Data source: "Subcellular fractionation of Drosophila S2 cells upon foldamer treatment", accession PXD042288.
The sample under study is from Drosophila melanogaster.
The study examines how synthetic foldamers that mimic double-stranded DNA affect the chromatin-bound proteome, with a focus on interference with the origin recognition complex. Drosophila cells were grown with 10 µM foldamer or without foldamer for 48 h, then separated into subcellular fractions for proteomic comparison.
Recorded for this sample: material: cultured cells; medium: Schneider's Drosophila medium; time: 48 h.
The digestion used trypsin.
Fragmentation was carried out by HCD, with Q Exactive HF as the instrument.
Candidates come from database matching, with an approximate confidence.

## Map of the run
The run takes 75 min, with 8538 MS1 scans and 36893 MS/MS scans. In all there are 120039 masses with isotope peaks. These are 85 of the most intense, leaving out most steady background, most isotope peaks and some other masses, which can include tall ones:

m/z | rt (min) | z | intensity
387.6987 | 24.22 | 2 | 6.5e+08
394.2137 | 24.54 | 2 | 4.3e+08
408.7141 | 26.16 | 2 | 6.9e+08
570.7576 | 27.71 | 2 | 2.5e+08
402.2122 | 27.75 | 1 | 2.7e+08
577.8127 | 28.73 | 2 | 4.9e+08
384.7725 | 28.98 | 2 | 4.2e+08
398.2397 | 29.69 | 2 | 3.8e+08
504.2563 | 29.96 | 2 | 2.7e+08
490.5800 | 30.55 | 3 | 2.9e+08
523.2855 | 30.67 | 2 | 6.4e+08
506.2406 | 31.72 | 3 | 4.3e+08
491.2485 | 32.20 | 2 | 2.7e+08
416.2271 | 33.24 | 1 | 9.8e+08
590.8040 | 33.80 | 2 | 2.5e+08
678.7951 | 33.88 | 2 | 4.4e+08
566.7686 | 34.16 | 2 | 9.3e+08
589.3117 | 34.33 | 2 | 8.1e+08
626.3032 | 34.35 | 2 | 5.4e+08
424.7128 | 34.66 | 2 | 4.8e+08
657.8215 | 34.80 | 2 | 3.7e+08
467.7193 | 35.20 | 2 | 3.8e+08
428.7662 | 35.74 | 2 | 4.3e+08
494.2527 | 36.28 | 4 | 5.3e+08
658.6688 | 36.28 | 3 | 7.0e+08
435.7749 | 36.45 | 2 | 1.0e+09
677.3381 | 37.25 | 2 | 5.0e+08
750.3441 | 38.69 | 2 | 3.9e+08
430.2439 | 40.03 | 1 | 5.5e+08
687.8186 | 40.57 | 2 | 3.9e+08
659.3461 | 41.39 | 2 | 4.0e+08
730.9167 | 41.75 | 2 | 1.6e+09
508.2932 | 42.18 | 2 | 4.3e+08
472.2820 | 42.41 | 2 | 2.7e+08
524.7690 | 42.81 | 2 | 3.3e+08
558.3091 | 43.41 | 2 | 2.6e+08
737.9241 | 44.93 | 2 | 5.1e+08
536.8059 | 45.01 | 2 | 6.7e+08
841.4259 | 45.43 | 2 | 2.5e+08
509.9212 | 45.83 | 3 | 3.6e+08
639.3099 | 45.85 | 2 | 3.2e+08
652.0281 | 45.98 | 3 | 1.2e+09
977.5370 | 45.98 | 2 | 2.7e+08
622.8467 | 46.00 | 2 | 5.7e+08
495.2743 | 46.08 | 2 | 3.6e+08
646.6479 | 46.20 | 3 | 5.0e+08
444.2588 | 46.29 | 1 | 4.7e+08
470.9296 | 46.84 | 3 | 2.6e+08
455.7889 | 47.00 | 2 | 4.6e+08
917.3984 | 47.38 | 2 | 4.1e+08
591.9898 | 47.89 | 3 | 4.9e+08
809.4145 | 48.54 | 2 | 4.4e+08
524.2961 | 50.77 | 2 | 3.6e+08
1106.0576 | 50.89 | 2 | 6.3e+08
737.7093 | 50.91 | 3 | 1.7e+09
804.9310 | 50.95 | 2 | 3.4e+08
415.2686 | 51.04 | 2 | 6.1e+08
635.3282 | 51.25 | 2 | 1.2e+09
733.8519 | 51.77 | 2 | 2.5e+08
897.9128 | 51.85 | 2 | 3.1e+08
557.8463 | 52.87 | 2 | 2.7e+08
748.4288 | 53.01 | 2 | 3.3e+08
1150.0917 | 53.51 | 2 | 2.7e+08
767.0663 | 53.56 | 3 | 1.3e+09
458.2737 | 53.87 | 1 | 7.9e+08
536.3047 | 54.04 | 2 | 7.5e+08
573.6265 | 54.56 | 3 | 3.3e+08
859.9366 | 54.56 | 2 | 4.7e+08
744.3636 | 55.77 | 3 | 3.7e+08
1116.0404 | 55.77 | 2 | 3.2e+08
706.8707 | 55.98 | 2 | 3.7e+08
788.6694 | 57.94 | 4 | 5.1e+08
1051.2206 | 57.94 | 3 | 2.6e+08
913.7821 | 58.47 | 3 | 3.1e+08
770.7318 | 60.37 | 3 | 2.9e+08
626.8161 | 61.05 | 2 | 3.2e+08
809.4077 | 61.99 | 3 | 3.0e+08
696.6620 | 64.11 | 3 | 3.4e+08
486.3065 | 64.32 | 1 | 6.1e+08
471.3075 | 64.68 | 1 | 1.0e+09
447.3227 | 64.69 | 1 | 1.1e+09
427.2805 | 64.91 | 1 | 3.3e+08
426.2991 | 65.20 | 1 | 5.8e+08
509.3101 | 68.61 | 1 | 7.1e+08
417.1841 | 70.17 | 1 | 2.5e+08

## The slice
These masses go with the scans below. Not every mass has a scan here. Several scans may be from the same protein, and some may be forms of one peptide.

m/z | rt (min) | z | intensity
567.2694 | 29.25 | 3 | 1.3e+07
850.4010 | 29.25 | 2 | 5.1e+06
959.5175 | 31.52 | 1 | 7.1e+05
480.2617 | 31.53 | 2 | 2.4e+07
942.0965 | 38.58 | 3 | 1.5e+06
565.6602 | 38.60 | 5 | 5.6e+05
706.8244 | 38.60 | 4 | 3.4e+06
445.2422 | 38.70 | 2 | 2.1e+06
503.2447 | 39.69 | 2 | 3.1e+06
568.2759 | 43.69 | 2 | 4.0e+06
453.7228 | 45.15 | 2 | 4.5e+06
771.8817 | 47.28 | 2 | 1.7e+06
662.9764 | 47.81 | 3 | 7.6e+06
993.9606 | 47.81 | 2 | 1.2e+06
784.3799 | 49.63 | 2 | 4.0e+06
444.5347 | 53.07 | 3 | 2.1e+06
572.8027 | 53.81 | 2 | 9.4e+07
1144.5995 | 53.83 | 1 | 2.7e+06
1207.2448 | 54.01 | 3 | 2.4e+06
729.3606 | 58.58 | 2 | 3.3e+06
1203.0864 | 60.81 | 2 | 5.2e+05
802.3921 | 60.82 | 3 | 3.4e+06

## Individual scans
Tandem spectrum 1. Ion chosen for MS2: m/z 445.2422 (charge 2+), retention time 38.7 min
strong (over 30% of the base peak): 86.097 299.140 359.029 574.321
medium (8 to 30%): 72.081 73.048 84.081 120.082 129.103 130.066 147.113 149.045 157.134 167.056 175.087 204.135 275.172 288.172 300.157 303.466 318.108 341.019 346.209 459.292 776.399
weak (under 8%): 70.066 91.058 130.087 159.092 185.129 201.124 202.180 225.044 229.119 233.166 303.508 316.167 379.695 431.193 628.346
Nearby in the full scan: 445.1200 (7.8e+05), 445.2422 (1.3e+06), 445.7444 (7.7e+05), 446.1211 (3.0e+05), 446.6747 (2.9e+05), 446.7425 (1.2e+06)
Interpretation: LW(ox)DLAAGK, probability 0.90
Fragment annotation: {"84.081": "imm. K-NH3", "86.097": "imm. L/I", "129.103": "y1-H2O", "130.087": "y1-NH3", "147.113": "y1", "157.134": "int(LA-CO)", "159.092": "imm. W", "185.129": "int(LA)", "201.124": "int(DL-CO)", "204.135": "y2", "229.119": "int(DL)", "275.172": "y3", "288.172": "a2", "300.157": "int(DLA)", "316.167": "b2", "318.108": "int(W(ox)D)", "346.209": "y4", "379.695": "y7-H2O^2+", "431.193": "b3", "459.292": "y5", "574.321": "y6", "776.399": "y7"}

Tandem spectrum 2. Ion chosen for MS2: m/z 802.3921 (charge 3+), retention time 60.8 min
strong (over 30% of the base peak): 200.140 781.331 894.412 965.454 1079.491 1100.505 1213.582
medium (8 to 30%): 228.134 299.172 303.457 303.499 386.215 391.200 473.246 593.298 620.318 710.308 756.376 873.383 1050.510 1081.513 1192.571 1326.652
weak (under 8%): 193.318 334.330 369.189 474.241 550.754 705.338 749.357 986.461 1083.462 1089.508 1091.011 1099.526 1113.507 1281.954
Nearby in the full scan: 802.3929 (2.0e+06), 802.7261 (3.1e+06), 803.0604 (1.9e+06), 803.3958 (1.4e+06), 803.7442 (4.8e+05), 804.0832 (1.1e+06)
Interpretation: NLYTLEHNDIINALC[+58.0055]FSPNR, probability 0.90
Fragment annotation: {"200.140": "a2", "228.134": "b2", "299.172": "int(INA)", "369.189": "y3-NH3", "386.215": "y3", "391.200": "b3", "473.246": "y4", "474.241": "b4-H2O", "550.754": "b9^2+", "620.318": "y5", "756.376": "b13^2+", "781.331": "y6", "894.412": "y7", "965.454": "y8", "1079.491": "y9", "1083.462": "b9-NH3", "1089.508": "y18^2+", "1100.505": "b9", "1192.571": "y10", "1213.582": "b10", "1326.652": "b11"}

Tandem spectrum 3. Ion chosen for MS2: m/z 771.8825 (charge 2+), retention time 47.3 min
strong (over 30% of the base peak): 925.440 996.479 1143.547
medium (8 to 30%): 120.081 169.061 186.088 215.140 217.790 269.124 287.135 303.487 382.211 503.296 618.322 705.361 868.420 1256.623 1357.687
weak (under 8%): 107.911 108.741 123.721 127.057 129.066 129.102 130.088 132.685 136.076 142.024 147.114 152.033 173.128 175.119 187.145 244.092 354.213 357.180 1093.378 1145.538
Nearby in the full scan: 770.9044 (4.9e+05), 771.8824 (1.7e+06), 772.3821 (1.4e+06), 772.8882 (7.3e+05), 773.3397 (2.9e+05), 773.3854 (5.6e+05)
Interpretation: GQTLFAGYSDNTIR, probability 0.99
Fragment annotation: {"120.081": "imm. F", "129.066": "int(AG)", "136.076": "imm. Y", "169.061": "b2-NH3", "175.119": "y1", "186.088": "b2", "187.145": "int(TL-CO)", "215.140": "int(TL)", "269.124": "b3-H2O", "287.135": "b3", "382.211": "b4-H2O", "503.296": "y4", "618.322": "b6", "705.361": "y6", "868.420": "y7", "925.440": "b9", "996.479": "y9", "1143.547": "y10", "1256.623": "y11", "1357.687": "y12"}

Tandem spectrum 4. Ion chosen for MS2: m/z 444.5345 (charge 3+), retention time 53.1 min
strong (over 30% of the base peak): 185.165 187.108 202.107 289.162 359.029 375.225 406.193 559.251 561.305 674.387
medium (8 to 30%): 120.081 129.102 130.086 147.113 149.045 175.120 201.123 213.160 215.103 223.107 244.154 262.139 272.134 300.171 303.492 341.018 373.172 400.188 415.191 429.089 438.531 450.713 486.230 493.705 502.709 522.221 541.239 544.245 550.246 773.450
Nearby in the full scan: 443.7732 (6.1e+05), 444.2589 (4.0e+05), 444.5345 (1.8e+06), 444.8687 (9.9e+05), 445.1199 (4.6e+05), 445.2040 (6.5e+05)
Interpretation: DVLSVAFSADNR plus a calcium ion in place of two protons (+37.947 Da), site not determined, probability 0.25
Fragment annotation: {"120.081": "imm. F", "175.120": "y1", "187.108": "a2", "215.103": "b2", "272.134": "y2-NH3", "289.162": "y2", "373.172": "y10^3+", "406.193": "y11^3+", "438.531": "precursor-H2O^3+", "493.705": "y9-H2O^2+", "502.709": "y9^2+", "550.246": "y10-H2O^2+", "559.251": "y10^2+"}

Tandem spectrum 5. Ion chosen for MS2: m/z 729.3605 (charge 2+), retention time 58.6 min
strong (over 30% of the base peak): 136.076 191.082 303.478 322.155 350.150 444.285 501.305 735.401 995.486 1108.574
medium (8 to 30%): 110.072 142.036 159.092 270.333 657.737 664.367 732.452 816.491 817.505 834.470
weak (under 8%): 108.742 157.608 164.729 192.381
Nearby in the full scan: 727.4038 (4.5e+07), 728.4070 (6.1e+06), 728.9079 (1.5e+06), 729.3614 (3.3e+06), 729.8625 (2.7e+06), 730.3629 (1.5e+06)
Interpretation: YWLC[+58.0055]VAYGPSIK, probability 0.90
Fragment annotation: {"136.076": "imm. Y", "159.092": "imm. W", "322.155": "a2", "350.150": "b2", "444.285": "y4", "501.305": "y5", "664.367": "y6", "735.401": "y7", "834.470": "y8", "995.486": "y9", "1108.574": "y10"}

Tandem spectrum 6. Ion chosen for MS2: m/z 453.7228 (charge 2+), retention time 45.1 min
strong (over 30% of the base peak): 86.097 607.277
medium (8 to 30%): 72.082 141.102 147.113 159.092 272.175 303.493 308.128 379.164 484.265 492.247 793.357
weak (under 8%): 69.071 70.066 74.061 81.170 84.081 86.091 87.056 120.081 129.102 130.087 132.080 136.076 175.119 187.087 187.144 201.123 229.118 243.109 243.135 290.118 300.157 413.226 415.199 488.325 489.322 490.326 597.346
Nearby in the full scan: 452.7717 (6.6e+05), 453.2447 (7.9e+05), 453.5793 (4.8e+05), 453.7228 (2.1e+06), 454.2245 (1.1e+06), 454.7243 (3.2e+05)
Interpretation: IWDLAC[+58.0055]K, probability 0.90
Fragment annotation: {"84.081": "imm. K-NH3", "86.097": "imm. L/I", "129.102": "y1-H2O", "130.087": "y1-NH3", "147.113": "y1", "159.092": "imm. W", "201.123": "int(DL-CO)", "229.118": "int(DL)", "272.175": "a2", "290.118": "y2-H2O", "300.157": "int(DLA)", "308.128": "y2", "379.164": "y3", "415.199": "b3", "492.247": "y4", "607.277": "y5", "793.357": "y6"}

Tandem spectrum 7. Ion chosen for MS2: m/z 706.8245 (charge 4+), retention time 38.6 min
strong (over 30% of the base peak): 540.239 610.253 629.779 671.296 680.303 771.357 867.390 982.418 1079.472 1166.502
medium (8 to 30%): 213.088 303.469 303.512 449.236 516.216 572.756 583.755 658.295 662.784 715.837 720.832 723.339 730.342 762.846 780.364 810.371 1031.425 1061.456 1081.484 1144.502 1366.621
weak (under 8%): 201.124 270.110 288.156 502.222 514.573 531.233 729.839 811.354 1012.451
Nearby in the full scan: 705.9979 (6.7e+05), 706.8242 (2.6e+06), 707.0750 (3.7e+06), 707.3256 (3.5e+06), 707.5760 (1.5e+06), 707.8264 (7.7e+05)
Interpretation: NNHHGHNGYLNTVTVSPDGSLC[+58.0055]TSGGK, probability 0.90
Fragment annotation: {"201.124": "int(TV)", "213.088": "int(PD)", "270.110": "int(PDG)", "288.156": "int(TVS)", "449.236": "y5", "516.216": "b9^2+", "531.233": "y11-H2O^2+", "540.239": "y11^2+", "572.756": "b10^2+", "583.755": "y12^2+", "610.253": "y6", "629.779": "b11^2+", "671.296": "b12-H2O^2+", "680.303": "b12^2+", "720.832": "b13-H2O^2+", "723.339": "y7", "729.839": "b13^2+", "730.342": "b13^2+ M+1", "771.357": "b14-H2O^2+", "780.364": "b14^2+", "810.371": "y8", "867.390": "y9", "982.418": "y10", "1031.425": "b9", "1061.456": "y11-H2O", "1079.472": "y11", "1144.502": "b10", "1166.502": "y12", "1366.621": "y14"}

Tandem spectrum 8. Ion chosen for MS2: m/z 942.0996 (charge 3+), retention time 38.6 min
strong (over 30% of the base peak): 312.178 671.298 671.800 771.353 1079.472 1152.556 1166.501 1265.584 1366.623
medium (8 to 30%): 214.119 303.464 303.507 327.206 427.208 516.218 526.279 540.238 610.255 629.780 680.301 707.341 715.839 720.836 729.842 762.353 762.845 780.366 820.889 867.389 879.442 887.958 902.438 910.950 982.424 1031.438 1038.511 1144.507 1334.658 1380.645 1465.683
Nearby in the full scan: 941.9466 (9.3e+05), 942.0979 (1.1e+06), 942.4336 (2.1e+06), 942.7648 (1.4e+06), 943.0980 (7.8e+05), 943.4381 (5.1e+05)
The same neutral mass as scan 7, at another charge and at about the same time. Recurring here: scan 7's b14^2+, y6, y9, y10, y11, y11^2+, y12 and y14.
Interpretation: NNHHGHNGYLNTVTVSPDGSLC[+58.0055]TSGGK, probability 0.90
Fragment annotation: {"516.218": "b9^2+", "540.238": "y11^2+", "610.255": "y6", "629.780": "b11^2+", "671.298": "b12-H2O^2+", "671.800": "b12-NH3^2+", "680.301": "b12^2+", "720.836": "b13-H2O^2+", "729.842": "b13^2+", "771.353": "b14-H2O^2+", "780.366": "b14^2+", "820.889": "b15-H2O^2+", "867.389": "y9", "982.424": "y10", "1031.438": "b9", "1079.472": "y11", "1144.507": "b10", "1152.556": "y23-H2O^2+", "1166.501": "y12", "1265.584": "y13", "1366.623": "y14", "1465.683": "y15"}

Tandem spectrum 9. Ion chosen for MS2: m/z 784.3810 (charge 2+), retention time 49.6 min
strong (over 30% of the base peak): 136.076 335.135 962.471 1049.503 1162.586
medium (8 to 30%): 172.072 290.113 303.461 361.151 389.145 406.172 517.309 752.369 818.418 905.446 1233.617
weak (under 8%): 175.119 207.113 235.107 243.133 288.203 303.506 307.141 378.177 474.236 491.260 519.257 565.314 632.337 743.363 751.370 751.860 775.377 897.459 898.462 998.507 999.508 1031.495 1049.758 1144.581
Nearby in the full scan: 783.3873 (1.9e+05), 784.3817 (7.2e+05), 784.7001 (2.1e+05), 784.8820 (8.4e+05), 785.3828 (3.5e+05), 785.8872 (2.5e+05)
Interpretation: GNYALSGSWDQTLR, probability 0.99
Fragment annotation: {"136.076": "imm. Y", "172.072": "b2", "175.119": "y1", "207.113": "int(YA-CO)", "235.107": "int(YA)", "288.203": "y2", "307.141": "a3", "335.135": "b3", "378.177": "a4", "389.145": "b4-NH3", "406.172": "b4", "491.260": "a5", "517.309": "y4", "519.257": "b5", "632.337": "y5", "775.377": "precursor-H2O^2+", "818.418": "y6", "905.446": "y7", "962.471": "y8", "1031.495": "y9-H2O", "1049.503": "y9", "1144.581": "y10-H2O", "1162.586": "y10", "1233.617": "y11"}

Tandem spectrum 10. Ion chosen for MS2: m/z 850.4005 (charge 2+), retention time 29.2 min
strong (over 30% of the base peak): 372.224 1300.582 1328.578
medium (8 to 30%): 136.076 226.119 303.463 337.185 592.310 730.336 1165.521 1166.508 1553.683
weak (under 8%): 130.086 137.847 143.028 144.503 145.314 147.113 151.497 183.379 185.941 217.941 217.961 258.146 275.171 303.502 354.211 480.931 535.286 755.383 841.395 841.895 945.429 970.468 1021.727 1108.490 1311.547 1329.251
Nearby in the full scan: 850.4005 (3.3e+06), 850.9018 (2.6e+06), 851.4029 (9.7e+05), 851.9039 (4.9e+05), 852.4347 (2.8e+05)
Interpretation: LTRDEDTNYGYPQK, probability 0.99
Fragment annotation: {"130.086": "y1-NH3", "136.076": "imm. Y", "147.113": "y1", "226.119": "int(PQ)", "258.146": "y2-NH3", "275.171": "y2", "354.211": "b3-NH3", "372.224": "y3", "535.286": "y4", "592.310": "y5", "730.336": "b6", "755.383": "y6", "841.395": "precursor-H2O^2+", "841.895": "precursor-NH3^2+", "945.429": "b8", "970.468": "y8", "1108.490": "b9", "1165.521": "b10", "1300.582": "a11", "1311.547": "b11-NH3", "1328.578": "b11", "1553.683": "b13"}

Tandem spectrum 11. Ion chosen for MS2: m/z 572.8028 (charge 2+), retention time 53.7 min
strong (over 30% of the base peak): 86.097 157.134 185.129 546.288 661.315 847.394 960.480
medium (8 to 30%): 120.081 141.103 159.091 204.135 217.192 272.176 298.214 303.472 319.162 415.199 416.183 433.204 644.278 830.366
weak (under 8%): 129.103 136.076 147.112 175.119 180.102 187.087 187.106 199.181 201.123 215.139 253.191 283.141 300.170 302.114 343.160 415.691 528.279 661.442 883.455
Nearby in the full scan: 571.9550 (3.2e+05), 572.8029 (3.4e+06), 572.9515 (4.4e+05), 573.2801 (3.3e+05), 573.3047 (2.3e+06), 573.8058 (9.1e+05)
Interpretation: ALLWDLNDGK, probability 0.99
Fragment annotation: {"86.097": "imm. L/I", "129.103": "y1-H2O", "147.112": "y1", "157.134": "a2", "159.091": "imm. W", "185.129": "b2", "187.106": "y2-NH3", "204.135": "y2", "272.176": "int(LW-CO)", "298.214": "b3", "300.170": "int(LW)", "302.114": "int(WD)", "319.162": "y3", "343.160": "int(DLN)", "415.199": "int(LWD)", "415.691": "y7-NH3^2+", "433.204": "y4", "528.279": "y5-H2O", "546.288": "y5", "661.315": "y6", "830.366": "y7-NH3", "847.394": "y7", "960.480": "y8"}

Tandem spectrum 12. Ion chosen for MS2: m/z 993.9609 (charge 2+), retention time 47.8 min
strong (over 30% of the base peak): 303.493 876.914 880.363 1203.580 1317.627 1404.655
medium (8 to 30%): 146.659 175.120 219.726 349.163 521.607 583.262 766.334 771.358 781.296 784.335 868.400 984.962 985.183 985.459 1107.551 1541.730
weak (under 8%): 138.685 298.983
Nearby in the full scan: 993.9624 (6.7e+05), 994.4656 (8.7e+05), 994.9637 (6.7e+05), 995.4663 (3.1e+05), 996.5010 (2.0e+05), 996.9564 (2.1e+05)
Interpretation: FSPNHSNPIIVSC[+58.0055]GWDR, probability 0.90
Fragment annotation: {"175.120": "y1", "349.163": "int(PNH)", "583.262": "b5", "766.334": "b7-H2O", "771.358": "y13^2+", "781.296": "y6", "784.335": "b7", "868.400": "y15-NH3^2+", "876.914": "y15^2+", "880.363": "y7", "984.962": "precursor-H2O^2+", "985.459": "precursor-NH3^2+", "1107.551": "b10", "1203.580": "y10", "1317.627": "y11", "1404.655": "y12", "1541.730": "y13"}

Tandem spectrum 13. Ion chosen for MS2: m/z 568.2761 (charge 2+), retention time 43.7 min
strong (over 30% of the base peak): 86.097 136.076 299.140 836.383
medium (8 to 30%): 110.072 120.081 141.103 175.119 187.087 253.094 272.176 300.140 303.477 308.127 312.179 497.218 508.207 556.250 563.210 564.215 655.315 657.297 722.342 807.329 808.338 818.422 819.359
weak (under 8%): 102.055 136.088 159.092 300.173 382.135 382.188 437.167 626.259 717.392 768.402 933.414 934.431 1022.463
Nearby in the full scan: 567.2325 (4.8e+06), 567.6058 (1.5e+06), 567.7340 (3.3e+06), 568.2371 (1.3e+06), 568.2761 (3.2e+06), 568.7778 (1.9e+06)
Interpretation: LWNTLAEC[+58.0055]K, probability 0.90
Fragment annotation: {"86.097": "imm. L/I", "102.055": "imm. E", "159.092": "imm. W", "272.176": "a2", "300.173": "b2", "308.127": "y2", "437.167": "y3", "508.207": "y4", "722.342": "y6", "819.359": "y7-NH3", "836.383": "y7", "1022.463": "y8"}

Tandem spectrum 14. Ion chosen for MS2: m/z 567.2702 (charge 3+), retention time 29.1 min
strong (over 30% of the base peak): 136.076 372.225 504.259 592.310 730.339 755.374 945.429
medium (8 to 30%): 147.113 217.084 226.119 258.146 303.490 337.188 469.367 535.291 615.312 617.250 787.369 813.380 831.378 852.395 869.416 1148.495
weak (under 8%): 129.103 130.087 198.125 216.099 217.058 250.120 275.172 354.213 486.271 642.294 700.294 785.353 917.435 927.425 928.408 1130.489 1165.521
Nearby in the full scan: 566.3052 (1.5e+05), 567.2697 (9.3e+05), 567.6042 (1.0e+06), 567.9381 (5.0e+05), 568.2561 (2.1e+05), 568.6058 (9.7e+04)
Same neutral mass as scan 10, in a different charge state and at about the same time. Recurring here: that scan's b8, b10, y1, y2, y3, y4, y5 and y6.
Interpretation: LTRDEDTNYGYPQK, probability 0.99
Fragment annotation: {"129.103": "y1-H2O", "130.087": "y1-NH3", "136.076": "imm. Y", "147.113": "y1", "198.125": "int(PQ-CO)", "216.099": "int(TN)", "217.084": "int(DT)", "226.119": "int(PQ)", "258.146": "y2-NH3", "275.172": "y2", "354.213": "b3-NH3", "372.225": "y3", "486.271": "b4", "535.291": "y4", "592.310": "y5", "615.312": "b5", "730.339": "b6", "755.374": "y6", "785.353": "y13-NH3^2+", "813.380": "b7-H2O", "852.395": "y7-NH3", "869.416": "y7", "917.435": "a8", "927.425": "b8-H2O", "928.408": "b8-NH3", "945.429": "b8", "1148.495": "b10-NH3", "1165.521": "b10"}

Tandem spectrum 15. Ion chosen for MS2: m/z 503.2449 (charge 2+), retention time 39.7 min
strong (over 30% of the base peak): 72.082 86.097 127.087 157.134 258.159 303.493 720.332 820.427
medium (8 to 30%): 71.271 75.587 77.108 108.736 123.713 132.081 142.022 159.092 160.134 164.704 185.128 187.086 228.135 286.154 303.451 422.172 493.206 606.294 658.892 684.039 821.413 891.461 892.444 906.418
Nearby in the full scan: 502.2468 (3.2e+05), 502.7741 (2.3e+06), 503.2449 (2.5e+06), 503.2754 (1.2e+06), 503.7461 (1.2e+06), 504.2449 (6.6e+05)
Interpretation: VWNLANC[+58.0055]K, probability 0.90
Fragment annotation: {"72.082": "imm. V", "86.097": "imm. L/I", "157.134": "int(LA-CO)", "159.092": "imm. W", "185.128": "int(LA)", "228.135": "int(NL)", "258.159": "a2", "286.154": "b2", "422.172": "y3", "493.206": "y4", "606.294": "y5", "720.332": "y6", "906.418": "y7"}

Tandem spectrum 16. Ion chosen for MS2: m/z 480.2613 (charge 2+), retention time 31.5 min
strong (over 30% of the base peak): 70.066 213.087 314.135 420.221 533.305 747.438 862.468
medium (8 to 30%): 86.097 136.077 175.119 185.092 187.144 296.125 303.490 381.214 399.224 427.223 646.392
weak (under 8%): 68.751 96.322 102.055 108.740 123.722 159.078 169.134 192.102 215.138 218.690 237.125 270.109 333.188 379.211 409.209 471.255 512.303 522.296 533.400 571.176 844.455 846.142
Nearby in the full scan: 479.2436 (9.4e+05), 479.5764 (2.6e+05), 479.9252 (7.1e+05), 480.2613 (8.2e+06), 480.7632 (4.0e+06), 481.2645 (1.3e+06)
Interpretation: PDTIISASR, probability 0.99
Fragment annotation: {"70.066": "imm. P", "86.097": "imm. L/I", "159.078": "int(SA)", "175.119": "y1", "185.092": "a2", "187.144": "int(TI-CO)", "213.087": "b2", "215.138": "int(TI)", "296.125": "b3-H2O", "314.135": "b3", "333.188": "y3", "399.224": "a4", "409.209": "b4-H2O", "420.221": "y4", "427.223": "b4", "471.255": "precursor-H2O^2+", "522.296": "b5-H2O", "533.305": "y5", "646.392": "y6", "747.438": "y7", "844.455": "y8-H2O", "862.468": "y8"}

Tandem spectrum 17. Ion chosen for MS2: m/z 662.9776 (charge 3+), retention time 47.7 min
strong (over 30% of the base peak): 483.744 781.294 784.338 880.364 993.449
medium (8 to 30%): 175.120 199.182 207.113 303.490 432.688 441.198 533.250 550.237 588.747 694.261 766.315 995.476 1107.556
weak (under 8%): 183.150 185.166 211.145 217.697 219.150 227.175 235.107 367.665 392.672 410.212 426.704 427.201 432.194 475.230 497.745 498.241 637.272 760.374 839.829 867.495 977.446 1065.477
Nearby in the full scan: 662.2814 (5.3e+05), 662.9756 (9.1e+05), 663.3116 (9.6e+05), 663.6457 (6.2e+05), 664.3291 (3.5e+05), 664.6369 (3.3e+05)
Same neutral mass as scan 12, in a different charge state and at about the same time. Shared peaks include scan 12's b7, b10, y1, y6 and y7.
Interpretation: FSPNHSNPIIVSC[+58.0055]GWDR, probability 0.90
Fragment annotation: {"175.120": "y1", "183.150": "int(PI-CO)", "199.182": "int(II-CO)", "207.113": "a2", "211.145": "int(PI)", "227.175": "int(II)", "235.107": "b2", "392.672": "b7^2+", "432.194": "b8-H2O^2+", "432.688": "b8-NH3^2+", "441.198": "b8^2+", "497.745": "b9^2+", "533.250": "y4", "550.237": "int(PNHSN)", "694.261": "y5", "781.294": "y6", "784.338": "b7", "880.364": "y7", "977.446": "b9-NH3", "993.449": "y8", "1107.556": "b10"}

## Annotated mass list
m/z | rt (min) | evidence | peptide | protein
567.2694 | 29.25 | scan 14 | LTRDEDTNYGYPQK | Rack1
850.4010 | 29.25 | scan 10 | LTRDEDTNYGYPQK | Rack1
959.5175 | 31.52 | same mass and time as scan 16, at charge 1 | PDTIISASR | Rack1
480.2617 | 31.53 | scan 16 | PDTIISASR | Rack1
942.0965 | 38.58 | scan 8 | NNHHGHNGYLNTVTVSPDGSLC[+58.0055]TSGGK | Rack1
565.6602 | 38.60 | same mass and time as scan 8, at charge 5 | NNHHGHNGYLNTVTVSPDGSLC[+58.0055]TSGGK | Rack1
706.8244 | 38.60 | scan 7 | NNHHGHNGYLNTVTVSPDGSLC[+58.0055]TSGGK | Rack1
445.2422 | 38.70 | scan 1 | LW(ox)DLAAGK | Rack1
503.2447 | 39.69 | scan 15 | VWNLANC[+58.0055]K | Rack1
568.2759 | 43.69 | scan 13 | LWNTLAEC[+58.0055]K | Rack1
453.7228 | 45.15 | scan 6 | IWDLAC[+58.0055]K | Rack1
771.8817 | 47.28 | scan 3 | GQTLFAGYSDNTIR | Rack1
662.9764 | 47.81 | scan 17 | FSPNHSNPIIVSC[+58.0055]GWDR | Rack1
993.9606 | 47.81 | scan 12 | FSPNHSNPIIVSC[+58.0055]GWDR | Rack1
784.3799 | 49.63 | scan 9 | GNYALSGSWDQTLR | Rack1
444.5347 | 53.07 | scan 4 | DVLSVAFSADNR with a calcium ion in place of two protons (+37.947 Da); the site is not settled (only a guess) | Rack1, if the peptide is right
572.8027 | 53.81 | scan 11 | ALLWDLNDGK | Rack1
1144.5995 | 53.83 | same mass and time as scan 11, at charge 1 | ALLWDLNDGK | Rack1
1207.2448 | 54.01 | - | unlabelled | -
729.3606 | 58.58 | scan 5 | YWLC[+58.0055]VAYGPSIK | Rack1
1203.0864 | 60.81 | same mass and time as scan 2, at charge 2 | NLYTLEHNDIINALC[+58.0055]FSPNR | Rack1
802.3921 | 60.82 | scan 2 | NLYTLEHNDIINALC[+58.0055]FSPNR | Rack1

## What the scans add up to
- Scans 1, 2, 3, 5, 6, 7, 8, 9, 10, 11, 12, 13, 14, 15, 16 and 17: 13 peptides of Small ribosomal subunit protein RACK1 (Rack1, O18640). These scans cover residues 28-36, 45-58, 76-97, 132-140, 157-173, 177-184, 187-213, 217-265 and 296-309 of its 318 residues. Scan 4 may belong here too.